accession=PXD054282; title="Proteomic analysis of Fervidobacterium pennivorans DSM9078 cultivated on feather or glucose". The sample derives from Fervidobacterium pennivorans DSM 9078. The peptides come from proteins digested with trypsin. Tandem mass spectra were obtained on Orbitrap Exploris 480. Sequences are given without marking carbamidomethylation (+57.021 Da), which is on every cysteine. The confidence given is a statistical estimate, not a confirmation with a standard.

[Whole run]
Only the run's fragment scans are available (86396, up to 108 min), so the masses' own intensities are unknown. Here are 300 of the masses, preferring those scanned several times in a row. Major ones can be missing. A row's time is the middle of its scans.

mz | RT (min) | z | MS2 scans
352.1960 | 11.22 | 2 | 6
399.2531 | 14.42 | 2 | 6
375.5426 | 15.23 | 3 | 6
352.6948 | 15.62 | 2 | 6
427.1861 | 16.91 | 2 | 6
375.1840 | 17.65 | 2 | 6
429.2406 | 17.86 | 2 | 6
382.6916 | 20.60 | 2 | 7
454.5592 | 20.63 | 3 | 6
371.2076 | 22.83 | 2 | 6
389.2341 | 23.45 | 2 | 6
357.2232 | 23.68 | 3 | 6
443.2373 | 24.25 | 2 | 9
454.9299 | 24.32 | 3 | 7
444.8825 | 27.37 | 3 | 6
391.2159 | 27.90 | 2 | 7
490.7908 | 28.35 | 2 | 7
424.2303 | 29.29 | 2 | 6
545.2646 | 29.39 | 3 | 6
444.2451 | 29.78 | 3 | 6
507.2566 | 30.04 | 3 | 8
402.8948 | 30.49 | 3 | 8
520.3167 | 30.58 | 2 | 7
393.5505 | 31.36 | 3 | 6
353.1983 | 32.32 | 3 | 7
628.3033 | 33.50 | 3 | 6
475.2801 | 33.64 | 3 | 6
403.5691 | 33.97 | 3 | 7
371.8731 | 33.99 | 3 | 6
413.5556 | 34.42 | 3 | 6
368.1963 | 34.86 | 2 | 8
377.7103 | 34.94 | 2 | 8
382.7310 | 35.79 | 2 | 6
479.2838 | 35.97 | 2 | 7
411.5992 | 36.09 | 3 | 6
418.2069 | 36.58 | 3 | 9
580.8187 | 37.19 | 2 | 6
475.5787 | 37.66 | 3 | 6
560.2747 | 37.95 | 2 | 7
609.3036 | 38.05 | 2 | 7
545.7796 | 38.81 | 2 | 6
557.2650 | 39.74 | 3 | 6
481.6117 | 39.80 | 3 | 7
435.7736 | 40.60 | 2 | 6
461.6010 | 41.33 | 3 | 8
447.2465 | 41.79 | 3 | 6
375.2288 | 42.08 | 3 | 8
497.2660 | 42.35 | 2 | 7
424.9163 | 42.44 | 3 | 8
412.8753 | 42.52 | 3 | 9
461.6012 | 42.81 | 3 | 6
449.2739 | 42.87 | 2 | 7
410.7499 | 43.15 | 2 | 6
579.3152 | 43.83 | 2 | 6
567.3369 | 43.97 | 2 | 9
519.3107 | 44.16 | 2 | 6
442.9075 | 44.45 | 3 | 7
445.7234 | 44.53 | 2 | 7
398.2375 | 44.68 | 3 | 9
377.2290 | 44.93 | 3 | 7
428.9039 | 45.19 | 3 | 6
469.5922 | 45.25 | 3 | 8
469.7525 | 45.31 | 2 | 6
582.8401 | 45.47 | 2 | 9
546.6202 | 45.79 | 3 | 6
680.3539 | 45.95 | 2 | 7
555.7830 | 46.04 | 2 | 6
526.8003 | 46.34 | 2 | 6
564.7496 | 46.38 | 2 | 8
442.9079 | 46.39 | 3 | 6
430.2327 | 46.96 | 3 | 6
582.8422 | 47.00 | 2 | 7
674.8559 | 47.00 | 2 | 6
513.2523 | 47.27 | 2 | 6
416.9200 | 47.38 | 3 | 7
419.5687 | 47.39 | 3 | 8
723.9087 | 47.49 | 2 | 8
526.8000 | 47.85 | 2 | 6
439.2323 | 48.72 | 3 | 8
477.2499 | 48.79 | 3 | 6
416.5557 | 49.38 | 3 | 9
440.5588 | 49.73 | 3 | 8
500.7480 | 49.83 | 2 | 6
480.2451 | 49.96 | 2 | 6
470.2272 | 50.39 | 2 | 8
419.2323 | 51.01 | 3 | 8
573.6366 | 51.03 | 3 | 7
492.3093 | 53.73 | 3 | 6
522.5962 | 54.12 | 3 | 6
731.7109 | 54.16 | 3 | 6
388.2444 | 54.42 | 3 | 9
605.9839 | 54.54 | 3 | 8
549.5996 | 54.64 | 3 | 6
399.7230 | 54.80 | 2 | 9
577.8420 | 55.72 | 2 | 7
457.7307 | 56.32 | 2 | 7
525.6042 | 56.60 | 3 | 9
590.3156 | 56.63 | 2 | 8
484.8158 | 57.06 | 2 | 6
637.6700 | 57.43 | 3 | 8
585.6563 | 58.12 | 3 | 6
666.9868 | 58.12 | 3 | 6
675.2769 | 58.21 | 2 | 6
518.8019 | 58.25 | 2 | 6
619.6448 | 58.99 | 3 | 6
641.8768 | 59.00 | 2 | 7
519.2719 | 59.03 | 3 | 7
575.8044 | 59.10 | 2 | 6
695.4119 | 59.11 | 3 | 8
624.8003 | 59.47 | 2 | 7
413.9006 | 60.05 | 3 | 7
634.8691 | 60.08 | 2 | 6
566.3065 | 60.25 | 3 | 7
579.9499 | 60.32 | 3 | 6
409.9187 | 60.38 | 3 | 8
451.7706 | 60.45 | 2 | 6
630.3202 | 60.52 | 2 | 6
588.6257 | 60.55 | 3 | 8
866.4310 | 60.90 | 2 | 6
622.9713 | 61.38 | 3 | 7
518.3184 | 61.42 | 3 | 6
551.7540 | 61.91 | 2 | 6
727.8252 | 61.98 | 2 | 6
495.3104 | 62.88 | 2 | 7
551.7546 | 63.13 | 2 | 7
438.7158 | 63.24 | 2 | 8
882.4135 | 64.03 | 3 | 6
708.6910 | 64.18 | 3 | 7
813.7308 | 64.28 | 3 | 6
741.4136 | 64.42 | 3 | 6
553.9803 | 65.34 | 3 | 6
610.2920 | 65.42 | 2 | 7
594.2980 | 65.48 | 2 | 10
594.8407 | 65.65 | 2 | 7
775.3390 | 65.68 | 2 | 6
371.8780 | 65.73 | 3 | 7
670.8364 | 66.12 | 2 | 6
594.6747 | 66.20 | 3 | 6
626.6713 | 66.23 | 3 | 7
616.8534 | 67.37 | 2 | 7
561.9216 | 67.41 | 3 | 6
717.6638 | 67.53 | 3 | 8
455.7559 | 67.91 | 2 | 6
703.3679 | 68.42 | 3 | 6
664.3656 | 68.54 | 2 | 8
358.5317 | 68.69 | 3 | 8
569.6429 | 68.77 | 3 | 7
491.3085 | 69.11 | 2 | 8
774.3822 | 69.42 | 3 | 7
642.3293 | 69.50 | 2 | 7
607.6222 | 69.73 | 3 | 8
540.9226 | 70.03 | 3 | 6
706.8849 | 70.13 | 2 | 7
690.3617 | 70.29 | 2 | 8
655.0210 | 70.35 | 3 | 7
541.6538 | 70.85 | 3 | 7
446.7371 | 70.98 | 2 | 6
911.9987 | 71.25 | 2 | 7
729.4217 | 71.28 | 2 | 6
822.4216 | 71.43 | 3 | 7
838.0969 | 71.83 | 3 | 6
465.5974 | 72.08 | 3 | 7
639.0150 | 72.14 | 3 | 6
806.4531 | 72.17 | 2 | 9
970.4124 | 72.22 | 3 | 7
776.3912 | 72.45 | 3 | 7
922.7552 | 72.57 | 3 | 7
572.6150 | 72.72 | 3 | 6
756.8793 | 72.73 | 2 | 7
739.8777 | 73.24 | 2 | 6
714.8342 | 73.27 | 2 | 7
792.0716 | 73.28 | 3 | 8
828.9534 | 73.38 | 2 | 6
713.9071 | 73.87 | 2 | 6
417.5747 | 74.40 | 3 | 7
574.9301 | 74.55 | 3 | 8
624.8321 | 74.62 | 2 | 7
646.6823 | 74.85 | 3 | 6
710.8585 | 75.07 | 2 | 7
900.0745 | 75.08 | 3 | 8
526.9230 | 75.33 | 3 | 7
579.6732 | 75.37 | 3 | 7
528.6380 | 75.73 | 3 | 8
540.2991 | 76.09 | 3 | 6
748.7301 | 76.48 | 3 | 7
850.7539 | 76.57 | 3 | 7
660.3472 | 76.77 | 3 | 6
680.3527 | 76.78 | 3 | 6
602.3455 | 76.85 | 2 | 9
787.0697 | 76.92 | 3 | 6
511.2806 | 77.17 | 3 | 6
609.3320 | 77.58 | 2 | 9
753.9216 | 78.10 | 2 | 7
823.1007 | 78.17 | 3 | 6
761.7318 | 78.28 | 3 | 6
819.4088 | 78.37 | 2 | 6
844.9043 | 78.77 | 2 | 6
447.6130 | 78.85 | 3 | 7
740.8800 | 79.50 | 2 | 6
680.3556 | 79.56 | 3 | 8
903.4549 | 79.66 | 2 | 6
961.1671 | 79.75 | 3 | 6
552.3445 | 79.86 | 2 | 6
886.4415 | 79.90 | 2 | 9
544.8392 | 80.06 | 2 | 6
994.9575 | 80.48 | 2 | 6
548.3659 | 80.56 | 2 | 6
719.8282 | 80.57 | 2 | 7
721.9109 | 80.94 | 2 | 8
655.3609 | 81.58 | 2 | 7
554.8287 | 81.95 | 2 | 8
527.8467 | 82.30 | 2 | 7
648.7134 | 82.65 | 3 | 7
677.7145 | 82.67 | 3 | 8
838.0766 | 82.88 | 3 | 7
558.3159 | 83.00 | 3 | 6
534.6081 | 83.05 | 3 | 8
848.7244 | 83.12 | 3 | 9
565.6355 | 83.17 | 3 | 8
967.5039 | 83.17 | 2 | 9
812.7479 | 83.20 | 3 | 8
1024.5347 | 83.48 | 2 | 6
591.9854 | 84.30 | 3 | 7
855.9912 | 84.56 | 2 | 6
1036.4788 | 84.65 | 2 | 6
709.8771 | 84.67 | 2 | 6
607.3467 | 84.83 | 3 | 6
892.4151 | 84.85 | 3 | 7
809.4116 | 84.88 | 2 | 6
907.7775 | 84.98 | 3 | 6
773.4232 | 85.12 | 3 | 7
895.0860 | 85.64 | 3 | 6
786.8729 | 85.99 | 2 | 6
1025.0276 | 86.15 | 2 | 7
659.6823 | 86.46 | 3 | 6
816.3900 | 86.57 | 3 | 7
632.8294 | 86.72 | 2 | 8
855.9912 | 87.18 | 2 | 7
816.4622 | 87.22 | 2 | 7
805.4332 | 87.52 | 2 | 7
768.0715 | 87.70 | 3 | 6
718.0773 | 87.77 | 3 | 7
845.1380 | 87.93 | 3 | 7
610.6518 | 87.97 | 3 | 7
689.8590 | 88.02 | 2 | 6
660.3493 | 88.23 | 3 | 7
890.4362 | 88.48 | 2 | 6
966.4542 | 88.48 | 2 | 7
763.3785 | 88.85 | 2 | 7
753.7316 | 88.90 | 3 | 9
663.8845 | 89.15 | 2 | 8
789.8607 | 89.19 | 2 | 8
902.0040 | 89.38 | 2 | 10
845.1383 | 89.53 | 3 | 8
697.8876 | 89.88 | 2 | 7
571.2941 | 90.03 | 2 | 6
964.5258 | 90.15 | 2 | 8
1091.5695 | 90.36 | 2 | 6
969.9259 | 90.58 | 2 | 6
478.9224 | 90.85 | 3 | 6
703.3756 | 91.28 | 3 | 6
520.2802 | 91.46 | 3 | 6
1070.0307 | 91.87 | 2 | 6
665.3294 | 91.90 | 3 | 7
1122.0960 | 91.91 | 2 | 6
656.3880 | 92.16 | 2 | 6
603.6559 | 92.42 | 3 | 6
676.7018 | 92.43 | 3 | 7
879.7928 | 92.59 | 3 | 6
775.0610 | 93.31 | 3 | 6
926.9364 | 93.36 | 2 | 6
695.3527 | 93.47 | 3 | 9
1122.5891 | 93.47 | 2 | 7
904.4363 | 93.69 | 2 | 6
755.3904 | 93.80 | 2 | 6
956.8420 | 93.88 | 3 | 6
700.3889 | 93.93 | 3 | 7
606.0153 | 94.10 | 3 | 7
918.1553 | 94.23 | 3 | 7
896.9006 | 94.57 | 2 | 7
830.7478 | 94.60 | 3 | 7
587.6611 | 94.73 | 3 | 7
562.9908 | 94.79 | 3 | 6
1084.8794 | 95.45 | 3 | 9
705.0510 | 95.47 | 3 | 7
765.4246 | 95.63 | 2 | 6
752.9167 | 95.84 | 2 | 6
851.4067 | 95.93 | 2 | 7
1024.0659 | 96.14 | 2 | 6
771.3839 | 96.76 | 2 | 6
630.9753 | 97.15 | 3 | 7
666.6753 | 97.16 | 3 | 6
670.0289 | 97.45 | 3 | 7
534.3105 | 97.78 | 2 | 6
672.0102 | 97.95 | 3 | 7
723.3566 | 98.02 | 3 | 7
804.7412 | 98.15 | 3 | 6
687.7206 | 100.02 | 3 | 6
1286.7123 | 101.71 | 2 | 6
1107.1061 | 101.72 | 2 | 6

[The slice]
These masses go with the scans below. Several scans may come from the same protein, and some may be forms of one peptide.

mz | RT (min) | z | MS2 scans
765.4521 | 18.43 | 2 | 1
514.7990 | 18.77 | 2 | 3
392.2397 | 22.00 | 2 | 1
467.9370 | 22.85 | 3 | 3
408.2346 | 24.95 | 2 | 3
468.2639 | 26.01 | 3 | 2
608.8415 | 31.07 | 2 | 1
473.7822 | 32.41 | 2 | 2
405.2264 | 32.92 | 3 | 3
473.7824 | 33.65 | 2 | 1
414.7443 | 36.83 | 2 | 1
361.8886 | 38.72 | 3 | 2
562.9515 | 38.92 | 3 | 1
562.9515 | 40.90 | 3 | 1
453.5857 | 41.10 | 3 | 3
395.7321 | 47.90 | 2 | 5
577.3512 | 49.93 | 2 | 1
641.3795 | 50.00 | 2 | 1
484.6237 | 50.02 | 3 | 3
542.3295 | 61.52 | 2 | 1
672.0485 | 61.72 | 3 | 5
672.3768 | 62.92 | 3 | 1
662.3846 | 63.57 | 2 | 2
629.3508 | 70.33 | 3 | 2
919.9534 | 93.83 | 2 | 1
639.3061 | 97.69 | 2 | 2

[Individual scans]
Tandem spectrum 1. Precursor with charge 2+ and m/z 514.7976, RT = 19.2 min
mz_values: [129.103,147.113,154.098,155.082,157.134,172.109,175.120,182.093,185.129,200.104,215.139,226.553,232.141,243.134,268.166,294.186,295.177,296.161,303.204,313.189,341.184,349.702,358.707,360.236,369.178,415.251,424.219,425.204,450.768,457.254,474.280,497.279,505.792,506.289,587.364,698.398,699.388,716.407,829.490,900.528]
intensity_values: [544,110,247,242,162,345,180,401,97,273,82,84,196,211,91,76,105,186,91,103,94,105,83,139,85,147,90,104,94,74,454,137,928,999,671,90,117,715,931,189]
Proposed sequence: QALELNKGR
How sure: 0.99
Source protein: Small ribosomal subunit protein uS4 (rpsD, H9UD70)
Fragment matches: AL-CO internal at 157.134 | a2 at 172.109 | y1 at 175.120 | b2-H2O at 182.093 | AL internal at 185.129 | b2 at 200.104 | LE-CO internal at 215.139 | y2 at 232.141 | LE internal at 243.134 | y5++ at 294.186 | b3-H2O at 295.177 | b3-NH3 at 296.161 | b3 at 313.189 | y6-H2O++ at 349.702 | y6++ at 358.707 | y3 at 360.236 | y7++ at 415.251 | b4-H2O at 424.219 | b4-NH3 at 425.204 | y8++ at 450.768 | y4-NH3 at 457.254 | y4 at 474.280 | p-H2O++ at 505.792 | p-NH3++ at 506.289 | y5 at 587.364 | y6-H2O at 698.398 | y6 at 716.407 | y7 at 829.490 | y8 at 900.528

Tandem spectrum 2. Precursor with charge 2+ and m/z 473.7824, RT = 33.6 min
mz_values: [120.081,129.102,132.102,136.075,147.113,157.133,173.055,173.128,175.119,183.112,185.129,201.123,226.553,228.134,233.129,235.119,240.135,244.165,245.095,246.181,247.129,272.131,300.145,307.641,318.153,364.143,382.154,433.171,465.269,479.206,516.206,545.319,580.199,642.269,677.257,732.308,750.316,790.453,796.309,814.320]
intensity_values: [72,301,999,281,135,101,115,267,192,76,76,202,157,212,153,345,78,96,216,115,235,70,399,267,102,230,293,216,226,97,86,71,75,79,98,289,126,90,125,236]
Proposed sequence: RLGFAINR
How sure: 0.65
Source protein: Small ribosomal subunit protein uS4 (rpsD, H9UD70), if the peptide is right
Fragment matches: imm F at 120.081 | y1 at 175.119 | y2-NH3 at 272.131 | p-NH3++ at 465.269 | b5 at 545.319 | y7 at 790.453

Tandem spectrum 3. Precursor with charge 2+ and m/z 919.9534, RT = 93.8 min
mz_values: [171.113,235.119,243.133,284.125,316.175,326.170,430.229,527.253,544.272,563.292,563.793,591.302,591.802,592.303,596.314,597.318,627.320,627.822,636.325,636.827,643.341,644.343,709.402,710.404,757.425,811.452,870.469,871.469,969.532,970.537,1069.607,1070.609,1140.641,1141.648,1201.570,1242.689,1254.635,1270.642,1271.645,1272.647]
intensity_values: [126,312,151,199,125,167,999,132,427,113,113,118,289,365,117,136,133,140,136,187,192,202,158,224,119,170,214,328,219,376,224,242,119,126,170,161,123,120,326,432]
Proposed sequence: unassigned

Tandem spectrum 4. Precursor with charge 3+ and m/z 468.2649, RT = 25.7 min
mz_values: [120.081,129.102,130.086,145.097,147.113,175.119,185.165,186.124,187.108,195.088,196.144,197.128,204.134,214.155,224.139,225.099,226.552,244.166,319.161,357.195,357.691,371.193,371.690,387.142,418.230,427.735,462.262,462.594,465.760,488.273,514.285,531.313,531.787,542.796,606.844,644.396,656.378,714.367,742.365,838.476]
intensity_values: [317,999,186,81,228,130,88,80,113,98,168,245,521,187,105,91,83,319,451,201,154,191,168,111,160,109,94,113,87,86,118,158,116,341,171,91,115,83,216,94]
Proposed sequence: QLVSHGHILVN[Deamidated]GK
How sure: 0.99
Source protein: Small ribosomal subunit protein uS4 (rpsD, H9UD70)
Fragment matches: y1-H2O at 129.102 | y1-NH3 at 130.086 | y1 at 147.113 | y2-H2O at 186.124 | y2-NH3 at 187.108 | HG internal at 195.088 | y2 at 204.134 | a2 at 214.155 | b2-H2O at 224.139 | SH internal at 225.099 | y3 at 319.161 | b7-H2O++ at 371.193 | y4 at 418.230 | b8-H2O++ at 427.735 | p-H2O+++ at 462.262 | p-H2O+++ M+1 at 462.594 | y9++ at 488.273 | y5-NH3 at 514.285 | y5 at 531.313 | y10++ at 531.787 | y6 at 644.396 | b7-NH3 at 742.365 | y8 at 838.476

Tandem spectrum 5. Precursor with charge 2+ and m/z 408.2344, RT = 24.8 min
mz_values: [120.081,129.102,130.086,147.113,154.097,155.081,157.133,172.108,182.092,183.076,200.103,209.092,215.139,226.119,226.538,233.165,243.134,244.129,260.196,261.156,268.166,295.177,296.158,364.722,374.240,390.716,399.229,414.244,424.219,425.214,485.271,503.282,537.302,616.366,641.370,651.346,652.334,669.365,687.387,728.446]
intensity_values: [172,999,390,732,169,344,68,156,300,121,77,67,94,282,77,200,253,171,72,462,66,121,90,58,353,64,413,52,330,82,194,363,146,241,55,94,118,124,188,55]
Relative to scan 1, the neutral mass is about 213.13 Da lighter. Recurring here: that scan's b2. Shifted by that mass: scan 1's y3 to 147.113 (y1 here), y4 to 261.156 (y2 here), y5 to 374.240 (y3 here), y6 to 503.282 (y4 here), y7 to 616.366 (y5 here).
Proposed sequence: QALELNK
How sure: 0.99
Source protein: Small ribosomal subunit protein uS4 (rpsD, H9UD70)
Fragment matches: y1-H2O at 129.102 | y1-NH3 at 130.086 | y1 at 147.113 | a2 at 172.108 | b2-H2O at 182.092 | b2-NH3 at 183.076 | b2 at 200.103 | LE-CO internal at 215.139 | LE internal at 243.134 | y2-NH3 at 244.129 | y2 at 261.156 | b3-H2O at 295.177 | b3-NH3 at 296.158 | y3 at 374.240 | p-H2O++ at 399.229 | b4-H2O at 424.219 | y4-H2O at 485.271 | y4 at 503.282 | b5-H2O at 537.302 | y5 at 616.366 | b6-H2O at 651.346 | b6-NH3 at 652.334

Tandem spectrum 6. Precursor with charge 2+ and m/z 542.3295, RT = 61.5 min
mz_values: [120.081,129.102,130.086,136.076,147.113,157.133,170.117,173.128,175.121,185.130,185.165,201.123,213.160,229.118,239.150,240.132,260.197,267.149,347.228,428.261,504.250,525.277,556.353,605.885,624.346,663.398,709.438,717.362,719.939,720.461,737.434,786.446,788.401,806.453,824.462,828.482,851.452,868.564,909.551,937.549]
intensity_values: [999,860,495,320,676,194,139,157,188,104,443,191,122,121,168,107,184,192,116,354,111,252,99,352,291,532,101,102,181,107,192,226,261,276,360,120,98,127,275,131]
Proposed sequence: VRPGDVISIK
How sure: 0.99
Source protein: Small ribosomal subunit protein uS4 (rpsD, H9UD70)
Fragment matches: y1-H2O at 129.102 | y1-NH3 at 130.086 | y1 at 147.113 | b2-NH3 at 239.150 | y2 at 260.197 | y3 at 347.228 | b5 at 525.277 | b6 at 624.346 | a7 at 709.438 | b7 at 737.434 | b8-H2O at 806.453 | b8 at 824.462 | y8 at 828.482 | a9 at 909.551 | b9 at 937.549

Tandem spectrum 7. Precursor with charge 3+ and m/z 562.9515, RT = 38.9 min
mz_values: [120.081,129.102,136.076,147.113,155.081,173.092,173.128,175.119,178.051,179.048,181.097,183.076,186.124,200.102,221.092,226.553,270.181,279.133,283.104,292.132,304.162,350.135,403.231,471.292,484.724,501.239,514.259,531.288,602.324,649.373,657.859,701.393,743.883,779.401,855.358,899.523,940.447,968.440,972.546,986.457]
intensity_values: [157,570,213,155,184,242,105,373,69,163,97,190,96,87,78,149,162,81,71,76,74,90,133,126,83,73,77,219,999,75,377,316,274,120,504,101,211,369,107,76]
Proposed sequence: Q[Deamidated]AGDTRENLVAQVER
How sure: 0.99
Source protein: Small ribosomal subunit protein uS4 (rpsD, H9UD70)
Fragment matches: a2 at 173.092 | y1 at 175.119 | b2-H2O at 183.076 | AQ internal at 200.102 | y2 at 304.162 | y3 at 403.231 | b9-H2O++ at 484.724 | TREN internal at 501.239 | y4-NH3 at 514.259 | y4 at 531.288 | y5 at 602.324 | y11++ at 657.859 | y6 at 701.393 | y13++ at 743.883 | y14++ at 779.401 | b8-H2O at 855.358 | b9-H2O at 968.440 | b9 at 986.457

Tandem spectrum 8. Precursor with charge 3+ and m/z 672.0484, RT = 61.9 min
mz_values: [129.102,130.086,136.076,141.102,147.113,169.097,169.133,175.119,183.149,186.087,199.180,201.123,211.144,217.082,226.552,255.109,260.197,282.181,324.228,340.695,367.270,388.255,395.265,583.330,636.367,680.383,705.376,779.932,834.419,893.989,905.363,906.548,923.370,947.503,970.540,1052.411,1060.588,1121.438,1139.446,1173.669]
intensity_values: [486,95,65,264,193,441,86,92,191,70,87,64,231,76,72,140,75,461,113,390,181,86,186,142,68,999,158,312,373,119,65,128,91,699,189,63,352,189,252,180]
Proposed sequence: KVDIPSYQVRPGDVISIK
How sure: 0.60
Source protein: Small ribosomal subunit protein uS4 (rpsD, H9UD70), if the peptide is right
Fragment matches: y1-H2O at 129.102 | y1-NH3 at 130.086 | imm Y at 136.076 | y1 at 147.113 | b2-NH3 at 211.144 | y2 at 260.197 | y14++ at 779.932 | y16++ at 893.989
Probable co-eluting peptide: APLIIETSEGAIK/2 at m/z 671.38, with b2 at 169.097 | b3 at 282.181 | y4 at 388.255 | b4 at 395.265 | y7 at 705.376 | y8 at 834.419 | y9 at 947.503 | y10 at 1060.588 | y11 at 1173.669

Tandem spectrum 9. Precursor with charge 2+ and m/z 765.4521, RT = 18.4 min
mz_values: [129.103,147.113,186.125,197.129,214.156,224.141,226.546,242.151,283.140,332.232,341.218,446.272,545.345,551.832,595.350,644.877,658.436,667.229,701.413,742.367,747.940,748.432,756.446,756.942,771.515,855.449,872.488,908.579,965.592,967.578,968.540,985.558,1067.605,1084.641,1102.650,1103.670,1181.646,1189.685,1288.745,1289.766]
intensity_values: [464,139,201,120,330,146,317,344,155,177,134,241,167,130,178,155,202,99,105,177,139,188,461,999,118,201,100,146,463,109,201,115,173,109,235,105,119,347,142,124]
Against scan 4, this peptide measures about 127.12 Da heavier. Recurring here: that scan's y1. Moved by the same mass: scan 4's y3 to 446.272 (y4 here), y4 to 545.345 (y5 here), y5 to 658.436 (y6 here), y6 to 771.515 (y7 here), y8 to 965.592 (y9 here).
Proposed sequence: QLVSHGHILVNGKK
How sure: 0.99
Source protein: Small ribosomal subunit protein uS4 (rpsD, H9UD70)
Fragment matches: y1-H2O at 129.103 | y1 at 147.113 | GK internal at 186.125 | a2 at 214.156 | b2-H2O at 224.141 | b2 at 242.151 | y3 at 332.232 | b3 at 341.218 | y4 at 446.272 | y5 at 545.345 | y10++ at 551.832 | y11++ at 595.350 | y12++ at 644.877 | y6 at 658.436 | y13++ at 701.413 | b7-NH3 at 742.367 | p-H2O++ at 756.446 | p-NH3++ at 756.942 | y7 at 771.515 | b8-NH3 at 855.449 | b8 at 872.488 | y8 at 908.579 | y9 at 965.592 | b9-NH3 at 968.540 | b9 at 985.558 | b10-NH3 at 1067.605 | b10 at 1084.641 | y10 at 1102.650 | b11-NH3 at 1181.646 | y11 at 1189.685 | y12 at 1288.745

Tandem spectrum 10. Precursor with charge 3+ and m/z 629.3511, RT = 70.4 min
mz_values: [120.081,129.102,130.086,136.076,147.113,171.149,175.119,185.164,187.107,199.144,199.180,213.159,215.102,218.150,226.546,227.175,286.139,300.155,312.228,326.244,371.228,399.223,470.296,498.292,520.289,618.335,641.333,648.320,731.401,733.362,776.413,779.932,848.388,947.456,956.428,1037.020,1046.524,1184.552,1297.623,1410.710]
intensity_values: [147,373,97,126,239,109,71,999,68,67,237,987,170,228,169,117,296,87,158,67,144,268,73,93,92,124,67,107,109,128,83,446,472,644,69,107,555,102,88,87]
Proposed sequence: VDIPSYQVRPGDVISIK
How sure: 0.90
Source protein: Small ribosomal subunit protein uS4 (rpsD, H9UD70)
Fragment matches: y1-H2O at 129.102 | y1-NH3 at 130.086 | imm Y at 136.076 | y1 at 147.113 | a2 at 187.107 | b2 at 215.102 | y14+++ at 520.289 | y13++ at 731.401 | y14++ at 779.932

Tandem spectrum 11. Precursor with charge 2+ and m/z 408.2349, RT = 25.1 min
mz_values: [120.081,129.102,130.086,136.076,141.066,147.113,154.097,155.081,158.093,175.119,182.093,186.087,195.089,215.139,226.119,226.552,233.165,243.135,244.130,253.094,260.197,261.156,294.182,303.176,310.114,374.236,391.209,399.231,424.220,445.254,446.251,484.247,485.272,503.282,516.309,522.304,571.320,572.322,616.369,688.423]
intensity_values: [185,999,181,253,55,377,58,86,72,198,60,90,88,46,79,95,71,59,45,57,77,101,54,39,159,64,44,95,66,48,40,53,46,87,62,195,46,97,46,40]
Same precursor as scan 5 and at about the same time. Recurring here: scan 5's y1, y2, y3, y4 and y5.
Proposed sequence: QALELNK
How sure: 0.99
Source protein: Small ribosomal subunit protein uS4 (rpsD, H9UD70)
Fragment matches: y1-H2O at 129.102 | y1-NH3 at 130.086 | y1 at 147.113 | b2-H2O at 182.093 | y2-NH3 at 244.130 | y2 at 261.156 | y3 at 374.236 | p-H2O++ at 399.231 | b4-H2O at 424.220 | y4-H2O at 485.272 | y4 at 503.282 | y5 at 616.369

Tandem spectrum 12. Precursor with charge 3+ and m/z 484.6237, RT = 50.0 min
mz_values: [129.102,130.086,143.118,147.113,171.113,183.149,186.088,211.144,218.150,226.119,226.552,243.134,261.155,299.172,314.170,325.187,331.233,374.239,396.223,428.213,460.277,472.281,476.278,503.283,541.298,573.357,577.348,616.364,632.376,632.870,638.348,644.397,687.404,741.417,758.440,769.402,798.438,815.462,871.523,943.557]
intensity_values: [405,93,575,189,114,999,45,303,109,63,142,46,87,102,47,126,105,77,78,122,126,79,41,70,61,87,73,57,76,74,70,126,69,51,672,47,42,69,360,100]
Against scan 11, this peptide measures about 636.39 Da heavier. Shared peaks include that scan's y1, y2, y3, y4 and y5.
Proposed sequence: GIQPIKQALELNK
How sure: 0.99
Source protein: Small ribosomal subunit protein uS4 (rpsD, H9UD70)
Fragment matches: y1-H2O at 129.102 | y1-NH3 at 130.086 | a2 at 143.118 | y1 at 147.113 | b2 at 171.113 | y2 at 261.155 | b3 at 299.172 | ALE internal at 314.170 | y3 at 374.239 | b4 at 396.223 | y8++ at 472.281 | y4 at 503.283 | y10++ at 577.348 | y5 at 616.364 | y11-H2O++ at 632.376 | y11-NH3++ at 632.870 | y6 at 687.404 | y7-NH3 at 798.438 | y7 at 815.462 | y8 at 943.557

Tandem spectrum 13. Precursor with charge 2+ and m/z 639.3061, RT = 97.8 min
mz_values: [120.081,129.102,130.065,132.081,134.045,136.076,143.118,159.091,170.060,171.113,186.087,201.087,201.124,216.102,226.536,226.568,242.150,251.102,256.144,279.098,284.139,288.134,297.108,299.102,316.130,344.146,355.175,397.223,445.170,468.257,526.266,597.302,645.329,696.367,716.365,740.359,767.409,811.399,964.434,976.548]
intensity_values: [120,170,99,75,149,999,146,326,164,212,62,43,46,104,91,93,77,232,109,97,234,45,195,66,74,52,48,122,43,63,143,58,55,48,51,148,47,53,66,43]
Proposed sequence: AVAPWLEVDYD
How sure: 0.99
Source protein: Small ribosomal subunit protein uS4 (rpsD, H9UD70)
Fragment matches: y1 at 134.045 | imm Y at 136.076 | a2 at 143.118 | imm W at 159.091 | b2 at 171.113 | b3 at 242.150 | PW-CO internal at 256.144 | y2-H2O at 279.098 | PW internal at 284.139 | y2 at 297.108 | EVD internal at 344.146 | APW internal at 355.175 | PWL internal at 397.223 | APWL internal at 468.257 | PWLE internal at 526.266 | PWLEVD internal at 740.359 | b7 at 767.409

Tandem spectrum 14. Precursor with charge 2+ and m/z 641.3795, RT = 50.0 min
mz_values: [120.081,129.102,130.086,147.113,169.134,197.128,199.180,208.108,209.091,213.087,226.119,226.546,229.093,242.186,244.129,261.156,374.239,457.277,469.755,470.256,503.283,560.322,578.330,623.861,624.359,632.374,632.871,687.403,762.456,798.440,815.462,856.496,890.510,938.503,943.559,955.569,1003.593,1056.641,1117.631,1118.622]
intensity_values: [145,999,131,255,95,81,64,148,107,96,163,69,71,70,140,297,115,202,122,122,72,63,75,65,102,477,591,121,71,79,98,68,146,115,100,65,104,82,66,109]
Against scan 12, this peptide measures about 170.10 Da lighter. Recurring here: scan 12's y1, y2, y3, y4, y6, y7 and y8. Moved by the same mass: that scan's b4 to 226.119 (b2 here).
Proposed sequence: QPIKQALELNK
How sure: 0.99
Source protein: Small ribosomal subunit protein uS4 (rpsD, H9UD70)
Fragment matches: y1-H2O at 129.102 | y1-NH3 at 130.086 | y1 at 147.113 | b2-H2O at 208.108 | b2-NH3 at 209.091 | b2 at 226.119 | IK internal at 242.186 | y2-NH3 at 244.129 | y2 at 261.156 | y3 at 374.239 | y4 at 503.283 | b5-NH3 at 578.330 | p-H2O++ at 632.374 | p-NH3++ at 632.871 | y6 at 687.403 | b7-NH3 at 762.456 | y7-NH3 at 798.440 | y7 at 815.462 | b8-H2O at 890.510 | y8 at 943.559 | b9-H2O at 1003.593 | y9 at 1056.641 | b10-H2O at 1117.631 | b10-NH3 at 1118.622

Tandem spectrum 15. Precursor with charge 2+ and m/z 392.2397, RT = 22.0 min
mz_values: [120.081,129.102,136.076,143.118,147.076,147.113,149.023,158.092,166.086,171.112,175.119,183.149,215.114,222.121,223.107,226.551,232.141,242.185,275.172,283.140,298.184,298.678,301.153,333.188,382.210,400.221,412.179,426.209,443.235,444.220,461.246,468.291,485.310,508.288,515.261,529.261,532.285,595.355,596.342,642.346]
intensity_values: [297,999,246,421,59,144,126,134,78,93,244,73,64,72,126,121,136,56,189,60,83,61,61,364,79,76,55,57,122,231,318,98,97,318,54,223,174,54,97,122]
Compared with scan 12, the neutral mass is about 668.38 Da lighter. The peaks in common include that scan's b2. Moved by the same mass: scan 12's y7 to 147.076 (y1 here), y8 to 275.172 (y2 here).
Proposed sequence: GIQPIKQ
How sure: 0.55
Source protein: Small ribosomal subunit protein uS4 (rpsD, H9UD70), if the peptide is right
Fragment matches: a2 at 143.118 | y1 at 147.076 | b2 at 171.112 | y2 at 275.172 | y5-NH3++ at 298.678 | y4 at 485.310 | y5-NH3 at 596.342

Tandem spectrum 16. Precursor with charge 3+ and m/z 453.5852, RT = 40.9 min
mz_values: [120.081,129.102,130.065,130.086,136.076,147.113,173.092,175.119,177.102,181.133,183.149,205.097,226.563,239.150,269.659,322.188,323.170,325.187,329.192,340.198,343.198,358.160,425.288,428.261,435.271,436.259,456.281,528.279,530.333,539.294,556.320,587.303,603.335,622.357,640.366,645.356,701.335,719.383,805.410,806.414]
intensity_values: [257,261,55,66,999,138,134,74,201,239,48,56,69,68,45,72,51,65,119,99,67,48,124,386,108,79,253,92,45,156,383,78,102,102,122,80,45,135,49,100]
Proposed sequence: KVDIPSYQVRPG
How sure: 0.99
Source protein: Small ribosomal subunit protein uS4 (rpsD, H9UD70)
Fragment matches: imm Y at 136.076 | y2 at 173.092 | b3-H2O at 325.187 | y3 at 329.192 | b3 at 343.198 | y4 at 428.261 | b4 at 456.281 | y5-NH3 at 539.294 | y5 at 556.320 | b6-H2O at 622.357 | b6 at 640.366 | y6 at 719.383 | y7 at 806.414

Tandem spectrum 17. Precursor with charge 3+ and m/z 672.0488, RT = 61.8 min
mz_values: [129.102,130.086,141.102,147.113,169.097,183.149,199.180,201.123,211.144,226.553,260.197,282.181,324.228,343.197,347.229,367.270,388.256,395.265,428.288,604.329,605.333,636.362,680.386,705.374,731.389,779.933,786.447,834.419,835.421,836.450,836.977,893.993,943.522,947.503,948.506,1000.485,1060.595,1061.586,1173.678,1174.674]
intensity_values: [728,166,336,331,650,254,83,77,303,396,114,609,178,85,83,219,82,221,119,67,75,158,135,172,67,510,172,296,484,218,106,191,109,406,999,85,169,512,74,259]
Relative to scan 10, this peptide measures about 128.09 Da heavier. Recurring here: scan 10's y1 and y14++. Moved by the same mass: that scan's b2 to 343.197 (b3 here).
Proposed sequence: KVDIPSYQVRPGDVISIK
How sure: 0.90
Source protein: Small ribosomal subunit protein uS4 (rpsD, H9UD70)
Fragment matches: y1-H2O at 129.102 | y1-NH3 at 130.086 | y1 at 147.113 | b2-NH3 at 211.144 | y2 at 260.197 | b3 at 343.197 | y3 at 347.229 | y14++ at 779.933 | y16++ at 893.993 | y17++ at 943.522
Probable co-eluting peptide: APLIIETSEGAIK/2 at m/z 671.38, with b2 at 169.097 | b3 at 282.181 | y4 at 388.256 | b4 at 395.265 | y6 at 604.329 | y7 at 705.374 | y8 at 834.419 | y9 at 947.503 | y11 at 1173.678

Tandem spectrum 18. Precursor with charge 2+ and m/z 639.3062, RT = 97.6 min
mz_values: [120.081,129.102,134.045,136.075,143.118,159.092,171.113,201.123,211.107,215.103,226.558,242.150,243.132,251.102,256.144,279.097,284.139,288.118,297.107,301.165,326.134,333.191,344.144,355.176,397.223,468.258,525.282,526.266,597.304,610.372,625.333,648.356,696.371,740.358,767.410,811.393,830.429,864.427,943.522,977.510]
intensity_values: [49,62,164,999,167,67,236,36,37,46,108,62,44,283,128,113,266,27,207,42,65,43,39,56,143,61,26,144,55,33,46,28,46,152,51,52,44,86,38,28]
The same precursor as scan 13 and at about the same time. The peaks in common include that scan's b2, b3, b7, y1 and y2.
Proposed sequence: AVAPWLEVDYD
How sure: 0.99
Source protein: Small ribosomal subunit protein uS4 (rpsD, H9UD70)
Fragment matches: y1 at 134.045 | imm Y at 136.075 | a2 at 143.118 | imm W at 159.092 | b2 at 171.113 | VD internal at 215.103 | b3 at 242.150 | LE internal at 243.132 | PW-CO internal at 256.144 | y2-H2O at 279.097 | PW internal at 284.139 | y2 at 297.107 | EVD-H2O internal at 326.134 | EVD internal at 344.144 | APW internal at 355.176 | PWL internal at 397.223 | APWL internal at 468.258 | b5 at 525.282 | PWLE internal at 526.266 | PWLEV internal at 625.333 | PWLEVD internal at 740.358 | b7 at 767.410

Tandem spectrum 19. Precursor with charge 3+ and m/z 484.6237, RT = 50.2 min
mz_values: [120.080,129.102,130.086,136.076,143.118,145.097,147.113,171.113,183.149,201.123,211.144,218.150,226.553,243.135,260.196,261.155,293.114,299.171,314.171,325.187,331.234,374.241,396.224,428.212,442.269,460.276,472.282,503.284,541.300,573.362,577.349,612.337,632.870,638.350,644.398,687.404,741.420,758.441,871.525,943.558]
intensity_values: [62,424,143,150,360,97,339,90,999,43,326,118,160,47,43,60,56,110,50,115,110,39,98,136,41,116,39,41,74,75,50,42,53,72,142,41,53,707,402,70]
Same precursor as scan 12 and at about the same time. The peaks in common include that scan's y1, y2, y3, y4, y6, y8, y8++ and y10++.
Proposed sequence: GIQPIKQALELNK
How sure: 0.99
Source protein: Small ribosomal subunit protein uS4 (rpsD, H9UD70)
Fragment matches: y1-H2O at 129.102 | y1-NH3 at 130.086 | a2 at 143.118 | y1 at 147.113 | b2 at 171.113 | y2 at 261.155 | b3 at 299.171 | ALE internal at 314.171 | y3 at 374.241 | b4 at 396.224 | y8++ at 472.282 | y4 at 503.284 | y10++ at 577.349 | y11-NH3++ at 632.870 | y6 at 687.404 | y8 at 943.558

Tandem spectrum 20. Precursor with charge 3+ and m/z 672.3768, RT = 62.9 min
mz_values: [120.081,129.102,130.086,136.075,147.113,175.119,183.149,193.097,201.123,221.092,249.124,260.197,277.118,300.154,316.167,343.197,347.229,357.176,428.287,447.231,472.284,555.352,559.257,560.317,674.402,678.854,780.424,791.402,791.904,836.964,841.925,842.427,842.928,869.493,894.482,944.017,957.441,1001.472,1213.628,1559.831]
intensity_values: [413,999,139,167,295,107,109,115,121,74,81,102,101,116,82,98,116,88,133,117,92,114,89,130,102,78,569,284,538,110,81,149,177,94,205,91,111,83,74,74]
Compared with scan 17, this peptide measures about 0.98 Da heavier. Recurring here: that scan's b3, y1, y2 and y3. Moved by the same mass, divided by the ion's charge: scan 17's y14++ to 780.424, y16++ to 894.482, y17++ to 944.017.
Proposed sequence: KVDIPSYQ[Deamidated]VRPGDVISIK
How sure: 0.80
Source protein: Small ribosomal subunit protein uS4 (rpsD, H9UD70), if the peptide is right
Fragment matches: y1-H2O at 129.102 | y1-NH3 at 130.086 | imm Y at 136.075 | y1 at 147.113 | y2 at 260.197 | b3 at 343.197 | y3 at 347.229 | y6 at 674.402 | y14++ at 780.424 | y15++ at 836.964 | y16++ at 894.482 | y17++ at 944.017 | y14 at 1559.831

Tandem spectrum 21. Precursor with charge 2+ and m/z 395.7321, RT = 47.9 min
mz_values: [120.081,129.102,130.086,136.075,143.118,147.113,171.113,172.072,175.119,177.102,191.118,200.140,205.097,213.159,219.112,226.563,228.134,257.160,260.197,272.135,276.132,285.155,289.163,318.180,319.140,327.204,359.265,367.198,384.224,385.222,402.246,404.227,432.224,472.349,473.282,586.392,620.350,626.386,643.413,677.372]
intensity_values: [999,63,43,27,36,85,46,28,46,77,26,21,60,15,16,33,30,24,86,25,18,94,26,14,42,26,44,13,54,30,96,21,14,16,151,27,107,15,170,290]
Proposed sequence: LGFAINR
How sure: 0.99
Source protein: Small ribosomal subunit protein uS4 (rpsD, H9UD70)
Fragment matches: imm F at 120.081 | a2 at 143.118 | b2 at 171.113 | y1 at 175.119 | FA-CO internal at 191.118 | IN-CO internal at 200.140 | FA internal at 219.112 | IN internal at 228.134 | y2-NH3 at 272.135 | GFA internal at 276.132 | y2 at 289.163 | b3 at 318.180 | y3-NH3 at 385.222 | y3 at 402.246 | y4 at 473.282 | y5 at 620.350 | y6 at 677.372
Probable co-eluting peptide: FGNIVLK/2 at m/z 395.75, with y1 at 147.113 | b2 at 205.097 | y2 at 260.197 | b3 at 319.140 | y3 at 359.265 | b4 at 432.224 | y4 at 472.349 | y5 at 586.392 | y6 at 643.413

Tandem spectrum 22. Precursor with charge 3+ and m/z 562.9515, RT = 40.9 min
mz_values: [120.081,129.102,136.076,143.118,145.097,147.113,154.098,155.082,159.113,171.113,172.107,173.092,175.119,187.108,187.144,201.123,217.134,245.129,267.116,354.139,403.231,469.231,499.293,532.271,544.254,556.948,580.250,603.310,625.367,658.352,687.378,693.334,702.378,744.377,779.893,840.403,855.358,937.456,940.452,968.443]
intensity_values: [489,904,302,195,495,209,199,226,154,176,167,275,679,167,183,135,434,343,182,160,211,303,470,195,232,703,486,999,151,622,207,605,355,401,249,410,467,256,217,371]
Proposed sequence: QAGDTRENLVAQ[Deamidated]VER
How sure: 0.99
Source protein: Small ribosomal subunit protein uS4 (rpsD, H9UD70)
Fragment matches: a2 at 172.107 | y1 at 175.119 | b4-H2O at 354.139 | y3 at 403.231 | y4 at 532.271 | p-H2O+++ at 556.948 | y5 at 603.310 | y11++ at 658.352 | y6 at 702.378 | y13++ at 744.377 | y14++ at 779.893 | b8-NH3 at 855.358 | b9-NH3 at 968.443

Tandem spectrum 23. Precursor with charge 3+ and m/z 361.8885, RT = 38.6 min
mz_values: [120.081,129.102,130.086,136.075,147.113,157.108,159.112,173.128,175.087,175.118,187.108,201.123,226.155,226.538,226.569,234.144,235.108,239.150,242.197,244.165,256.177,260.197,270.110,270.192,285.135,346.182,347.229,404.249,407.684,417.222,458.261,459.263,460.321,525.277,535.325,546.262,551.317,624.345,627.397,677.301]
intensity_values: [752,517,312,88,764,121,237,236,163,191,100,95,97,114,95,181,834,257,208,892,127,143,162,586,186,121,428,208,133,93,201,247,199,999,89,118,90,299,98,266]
The same neutral mass as scan 6, at another charge, but 23 min earlier. Shared peaks include that scan's b5, b6, y1, y2 and y3.
Proposed sequence: VRPGDVISIK
How sure: 0.99
Source protein: Small ribosomal subunit protein uS4 (rpsD, H9UD70)
Fragment matches: b2-NH3++ at 120.081 | y1-H2O at 129.102 | y1-NH3 at 130.086 | y1 at 147.113 | b2-NH3 at 239.150 | b2 at 256.177 | y2 at 260.197 | PGD internal at 270.110 | y3 at 347.229 | b5 at 525.277 | b6 at 624.345

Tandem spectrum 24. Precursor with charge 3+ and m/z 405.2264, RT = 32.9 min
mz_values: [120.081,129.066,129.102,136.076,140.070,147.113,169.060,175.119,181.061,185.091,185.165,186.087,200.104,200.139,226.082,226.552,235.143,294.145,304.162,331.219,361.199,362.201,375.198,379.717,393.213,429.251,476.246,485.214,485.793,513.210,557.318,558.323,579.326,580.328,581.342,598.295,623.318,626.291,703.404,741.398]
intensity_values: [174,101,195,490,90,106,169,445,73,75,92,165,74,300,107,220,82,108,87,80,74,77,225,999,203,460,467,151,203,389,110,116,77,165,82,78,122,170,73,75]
Proposed sequence: ENLVAQVERR
How sure: 0.99
Source protein: Small ribosomal subunit protein uS4 (rpsD, H9UD70)
Fragment matches: y1 at 175.119 | b2-H2O at 226.082 | y2 at 331.219 | y6++ at 379.717 | y7++ at 429.251 | y8++ at 485.793 | y6-NH3 at 741.398

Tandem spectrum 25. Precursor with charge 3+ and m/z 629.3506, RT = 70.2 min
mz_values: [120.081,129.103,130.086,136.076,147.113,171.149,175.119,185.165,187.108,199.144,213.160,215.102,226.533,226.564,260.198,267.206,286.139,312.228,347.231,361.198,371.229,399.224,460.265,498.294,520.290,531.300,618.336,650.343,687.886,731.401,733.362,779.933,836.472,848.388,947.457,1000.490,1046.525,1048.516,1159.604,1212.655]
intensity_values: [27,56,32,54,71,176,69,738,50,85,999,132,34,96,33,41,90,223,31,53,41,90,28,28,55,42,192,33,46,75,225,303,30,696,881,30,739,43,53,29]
The same precursor as scan 10 and at about the same time. Recurring here: that scan's b2, y1, y13++, y14++ and y14+++.
Proposed sequence: VDIPSYQVRPGDVISIK
How sure: 0.90
Source protein: Small ribosomal subunit protein uS4 (rpsD, H9UD70)
Fragment matches: y1-H2O at 129.103 | y1-NH3 at 130.086 | imm Y at 136.076 | y1 at 147.113 | a2 at 187.108 | b2 at 215.102 | y2 at 260.198 | y3 at 347.231 | y14+++ at 520.290 | y12++ at 687.886 | y13++ at 731.401 | y14++ at 779.933 | y15++ at 836.472 | b11 at 1212.655

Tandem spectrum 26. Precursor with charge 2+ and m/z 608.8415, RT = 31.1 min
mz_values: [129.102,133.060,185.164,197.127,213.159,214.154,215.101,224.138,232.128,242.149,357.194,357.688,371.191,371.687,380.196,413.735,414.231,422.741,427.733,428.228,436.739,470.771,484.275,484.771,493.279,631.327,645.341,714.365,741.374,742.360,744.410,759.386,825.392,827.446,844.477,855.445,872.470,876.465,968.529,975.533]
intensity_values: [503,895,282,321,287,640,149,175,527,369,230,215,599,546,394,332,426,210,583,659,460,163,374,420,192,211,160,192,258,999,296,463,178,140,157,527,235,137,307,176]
Compared with scan 9, the neutral mass is about 313.22 Da lighter. Shared peaks include that scan's b2 and b8. Moved by the same mass: that scan's y5 to 232.128 (y2 here), y11 to 876.465 (y8 here), y12 to 975.533 (y9 here).
Proposed sequence: QLVSHGHILVN
How sure: 0.99
Source protein: Small ribosomal subunit protein uS4 (rpsD, H9UD70)
Fragment matches: y1 at 133.060 | LV-CO internal at 185.164 | LV internal at 213.159 | a2 at 214.154 | y2-NH3 at 215.101 | b2-H2O at 224.138 | y2 at 232.128 | b2 at 242.149 | b7-H2O++ at 371.191 | b7-NH3++ at 371.687 | b7++ at 380.196 | b8-H2O++ at 427.733 | b8-NH3++ at 428.228 | b8++ at 436.739 | b9-H2O++ at 484.275 | b9-NH3++ at 484.771 | b9++ at 493.279 | b7-H2O at 741.374 | b7-NH3 at 742.360 | b7 at 759.386 | a8 at 844.477 | b8-NH3 at 855.445 | b8 at 872.470 | y8 at 876.465 | b9-NH3 at 968.529 | y9 at 975.533

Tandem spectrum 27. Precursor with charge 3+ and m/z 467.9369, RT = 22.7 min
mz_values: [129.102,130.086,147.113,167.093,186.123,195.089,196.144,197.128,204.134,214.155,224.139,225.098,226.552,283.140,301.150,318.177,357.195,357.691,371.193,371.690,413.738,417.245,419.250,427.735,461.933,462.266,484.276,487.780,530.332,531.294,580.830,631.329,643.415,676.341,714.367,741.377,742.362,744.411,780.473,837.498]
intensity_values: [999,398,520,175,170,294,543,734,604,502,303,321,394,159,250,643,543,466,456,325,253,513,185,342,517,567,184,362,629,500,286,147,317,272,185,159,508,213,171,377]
Relative to scan 4, the neutral mass is about 0.98 Da lighter. Shared peaks include scan 4's y1 and y2. Shifted by that mass: that scan's y3 to 318.177, y4 to 417.245, y5 to 530.332, y6 to 643.415, y8 to 837.498.
Proposed sequence: QLVSHGHILVNGK
How sure: 0.99
Source protein: Small ribosomal subunit protein uS4 (rpsD, H9UD70)
Fragment matches: y1-H2O at 129.102 | y1-NH3 at 130.086 | y1 at 147.113 | HG-CO internal at 167.093 | y2-H2O at 186.123 | HG internal at 195.089 | y2 at 204.134 | a2 at 214.155 | b2-H2O at 224.139 | SH internal at 225.098 | y3-NH3 at 301.150 | y3 at 318.177 | b7-H2O++ at 371.193 | y4 at 417.245 | y8++ at 419.250 | b8-H2O++ at 427.735 | p-H2O+++ at 461.933 | p-NH3+++ at 462.266 | b9-H2O++ at 484.276 | y9++ at 487.780 | y5 at 530.332 | y10++ at 531.294 | y11++ at 580.830 | y6 at 643.415 | b7-H2O at 741.377 | b7-NH3 at 742.362 | y7 at 780.473 | y8 at 837.498

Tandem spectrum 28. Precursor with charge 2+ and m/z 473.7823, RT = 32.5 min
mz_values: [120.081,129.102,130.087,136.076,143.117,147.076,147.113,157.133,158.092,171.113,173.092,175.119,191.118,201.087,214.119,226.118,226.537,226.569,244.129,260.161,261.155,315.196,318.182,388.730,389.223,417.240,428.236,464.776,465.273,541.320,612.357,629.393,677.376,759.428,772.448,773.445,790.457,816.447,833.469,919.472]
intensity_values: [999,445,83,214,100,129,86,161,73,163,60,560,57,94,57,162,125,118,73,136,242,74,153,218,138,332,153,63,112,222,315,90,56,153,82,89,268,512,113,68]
Relative to scan 21, this peptide measures about 156.10 Da heavier. Shared peaks include scan 21's b2, b3 and y1. Shifted by that mass: that scan's y6 to 833.469 (y7 here).
Proposed sequence: LGFAINRR
How sure: 0.99
Source protein: Small ribosomal subunit protein uS4 (rpsD, H9UD70)
Fragment matches: imm F at 120.081 | a2 at 143.117 | y1-NH3 at 158.092 | b2 at 171.113 | y1 at 175.119 | y5++ at 315.196 | b3 at 318.182 | y6++ at 388.730 | b4 at 389.223 | y7++ at 417.240 | y3-NH3 at 428.236 | p-H2O++ at 464.776 | p-NH3++ at 465.273 | y4-NH3 at 541.320 | y5-NH3 at 612.357 | y6-NH3 at 759.428 | b7 at 772.448 | y7-NH3 at 816.447 | y7 at 833.469

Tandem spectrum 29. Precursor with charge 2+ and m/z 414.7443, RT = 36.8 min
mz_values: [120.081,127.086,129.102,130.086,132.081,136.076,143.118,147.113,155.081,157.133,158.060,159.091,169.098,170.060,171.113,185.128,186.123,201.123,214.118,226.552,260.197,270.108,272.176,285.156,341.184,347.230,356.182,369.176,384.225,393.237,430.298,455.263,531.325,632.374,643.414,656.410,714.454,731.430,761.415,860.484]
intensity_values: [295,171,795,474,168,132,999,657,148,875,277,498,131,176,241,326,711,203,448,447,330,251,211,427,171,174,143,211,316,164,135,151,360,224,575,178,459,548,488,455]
Compared with scan 23, this peptide measures about 255.17 Da lighter. Shared peaks include scan 23's y1, y2 and y3. Shifted by that mass: that scan's b5 to 270.108 (b3 here), b6 to 369.176 (b4 here).
Proposed sequence: PGDVISIK
How sure: 0.99
Source protein: Small ribosomal subunit protein uS4 (rpsD, H9UD70)
Fragment matches: a2 at 127.086 | y1-H2O at 129.102 | y1-NH3 at 130.086 | y1 at 147.113 | b2 at 155.081 | y2 at 260.197 | b3 at 270.108 | a4 at 341.184 | y3 at 347.230 | b4 at 369.176 | y7 at 731.430

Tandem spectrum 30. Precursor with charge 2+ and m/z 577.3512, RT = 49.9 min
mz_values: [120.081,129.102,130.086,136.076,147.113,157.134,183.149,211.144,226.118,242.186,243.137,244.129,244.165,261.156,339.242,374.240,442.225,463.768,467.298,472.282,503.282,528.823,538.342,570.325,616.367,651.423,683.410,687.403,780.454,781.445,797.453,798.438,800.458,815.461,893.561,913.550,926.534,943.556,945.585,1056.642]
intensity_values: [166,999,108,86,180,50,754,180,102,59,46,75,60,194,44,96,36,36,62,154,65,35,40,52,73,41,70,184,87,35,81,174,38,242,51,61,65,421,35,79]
Relative to scan 14, the neutral mass is about 128.06 Da lighter. The peaks in common include scan 14's y1, y2, y3, y4, y6, y7, y8 and y9.
Proposed sequence: PIKQALELNK
How sure: 0.99
Source protein: Small ribosomal subunit protein uS4 (rpsD, H9UD70)
Fragment matches: y1-H2O at 129.102 | y1-NH3 at 130.086 | y1 at 147.113 | a2 at 183.149 | b2 at 211.144 | IK internal at 242.186 | y2-NH3 at 244.129 | y2 at 261.156 | b3 at 339.242 | y3 at 374.240 | y8-NH3++ at 463.768 | b4 at 467.298 | y8++ at 472.282 | y4 at 503.282 | y9++ at 528.823 | y5 at 616.367 | b6 at 651.423 | y6 at 687.403 | b7 at 780.454 | y7-H2O at 797.453 | y7-NH3 at 798.438 | y7 at 815.461 | y8-NH3 at 926.534 | y8 at 943.556 | y9 at 1056.642

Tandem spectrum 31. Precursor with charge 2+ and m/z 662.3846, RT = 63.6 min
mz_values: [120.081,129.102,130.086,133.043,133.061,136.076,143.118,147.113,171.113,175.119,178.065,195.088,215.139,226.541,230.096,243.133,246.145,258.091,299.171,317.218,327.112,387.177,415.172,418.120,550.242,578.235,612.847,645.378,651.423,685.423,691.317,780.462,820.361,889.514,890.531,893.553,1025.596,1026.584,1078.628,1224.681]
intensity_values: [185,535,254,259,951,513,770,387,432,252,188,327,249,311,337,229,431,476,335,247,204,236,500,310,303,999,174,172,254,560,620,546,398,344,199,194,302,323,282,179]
Relative to scan 12, this peptide measures about 128.09 Da lighter. Shared peaks include scan 12's b2 and b3. Shifted by that mass: scan 12's y2 to 133.061 (y1 here), y3 to 246.145 (y2 here).
Proposed sequence: GIQPIKQALELN
How sure: 0.55
Source protein: Small ribosomal subunit protein uS4 (rpsD, H9UD70), if the peptide is right
Fragment matches: y1 at 133.061 | a2 at 143.118 | b2 at 171.113 | y2 at 246.145 | b3 at 299.171 | PIKQAL internal at 651.423 | y9 at 1025.596 | b10 at 1078.628

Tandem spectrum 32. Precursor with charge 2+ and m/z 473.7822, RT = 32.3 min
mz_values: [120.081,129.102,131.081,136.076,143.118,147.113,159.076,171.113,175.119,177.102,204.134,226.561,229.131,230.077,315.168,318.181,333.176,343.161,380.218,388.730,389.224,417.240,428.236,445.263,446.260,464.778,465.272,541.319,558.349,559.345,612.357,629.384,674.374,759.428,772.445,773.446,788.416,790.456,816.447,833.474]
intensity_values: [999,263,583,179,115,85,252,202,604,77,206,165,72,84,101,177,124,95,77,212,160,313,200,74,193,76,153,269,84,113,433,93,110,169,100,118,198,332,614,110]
The same precursor as scan 28 and at about the same time. Recurring here: that scan's b2, b3, b7, y1, y6++, y7 and y7++.
Proposed sequence: LGFAINRR
How sure: 0.99
Source protein: Small ribosomal subunit protein uS4 (rpsD, H9UD70)
Fragment matches: imm F at 120.081 | a2 at 143.118 | b2 at 171.113 | y1 at 175.119 | b3 at 318.181 | y6-NH3++ at 380.218 | y6++ at 388.730 | y7++ at 417.240 | y3-NH3 at 428.236 | y3 at 445.263 | p-H2O++ at 464.778 | p-NH3++ at 465.272 | y4-NH3 at 541.319 | y4 at 558.349 | y5-NH3 at 612.357 | y5 at 629.384 | y6-NH3 at 759.428 | b7 at 772.445 | y7-NH3 at 816.447 | y7 at 833.474
Probable co-eluting peptide: SANDILEGK/2 at m/z 473.75, with y1 at 147.113 | b2 at 159.076 | y2 at 204.134 | y3 at 333.176 | y4 at 446.260 | y5 at 559.345 | y6 at 674.374 | y7 at 788.416

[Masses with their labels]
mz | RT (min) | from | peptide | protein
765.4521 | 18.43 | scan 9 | QLVSHGHILVNGKK | rpsD
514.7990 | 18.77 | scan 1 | QALELNKGR | rpsD
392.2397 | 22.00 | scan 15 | GIQPIKQ (uncertain) | rpsD, if the peptide is right
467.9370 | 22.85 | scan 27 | QLVSHGHILVNGK | rpsD
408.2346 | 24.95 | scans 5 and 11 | QALELNK | rpsD
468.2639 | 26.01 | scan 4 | QLVSHGHILVN[Deamidated]GK | rpsD
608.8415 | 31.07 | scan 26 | QLVSHGHILVN | rpsD
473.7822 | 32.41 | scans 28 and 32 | LGFAINRR | rpsD
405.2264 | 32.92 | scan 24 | ENLVAQVERR | rpsD
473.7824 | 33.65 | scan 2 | RLGFAINR (uncertain) | rpsD, if the peptide is right
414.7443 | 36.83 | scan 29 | PGDVISIK | rpsD
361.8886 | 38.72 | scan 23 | VRPGDVISIK | rpsD
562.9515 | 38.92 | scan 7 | Q[Deamidated]AGDTRENLVAQVER | rpsD
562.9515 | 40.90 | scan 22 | QAGDTRENLVAQ[Deamidated]VER | rpsD
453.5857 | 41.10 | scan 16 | KVDIPSYQVRPG | rpsD
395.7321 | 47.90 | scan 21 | LGFAINR | rpsD
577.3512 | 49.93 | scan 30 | PIKQALELNK | rpsD
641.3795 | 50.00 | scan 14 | QPIKQALELNK | rpsD
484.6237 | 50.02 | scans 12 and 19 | GIQPIKQALELNK | rpsD
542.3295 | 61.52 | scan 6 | VRPGDVISIK | rpsD
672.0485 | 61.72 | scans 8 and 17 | KVDIPSYQVRPGDVISIK | rpsD
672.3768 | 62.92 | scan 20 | KVDIPSYQ[Deamidated]VRPGDVISIK (uncertain) | rpsD, if the peptide is right
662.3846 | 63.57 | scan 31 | GIQPIKQALELN (uncertain) | rpsD, if the peptide is right
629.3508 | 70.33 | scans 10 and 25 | VDIPSYQVRPGDVISIK | rpsD
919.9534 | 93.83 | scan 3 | unknown | -
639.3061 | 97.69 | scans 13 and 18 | AVAPWLEVDYD | rpsD

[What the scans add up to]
- Scans 1, 4, 5, 6, 7, 9, 10, 11, 12, 13, 14, 16, 17, 18, 19, 21, 22, 23, 24, 25, 26, 27, 28, 29, 30 and 32: 18 peptides of Small ribosomal subunit protein uS4 (rpsD, H9UD70). These scans cover residues 84-99, 107-114, 118-148 and 153-178 of its 209 residues. Scans 2, 8, 15, 20 and 31 may belong here too.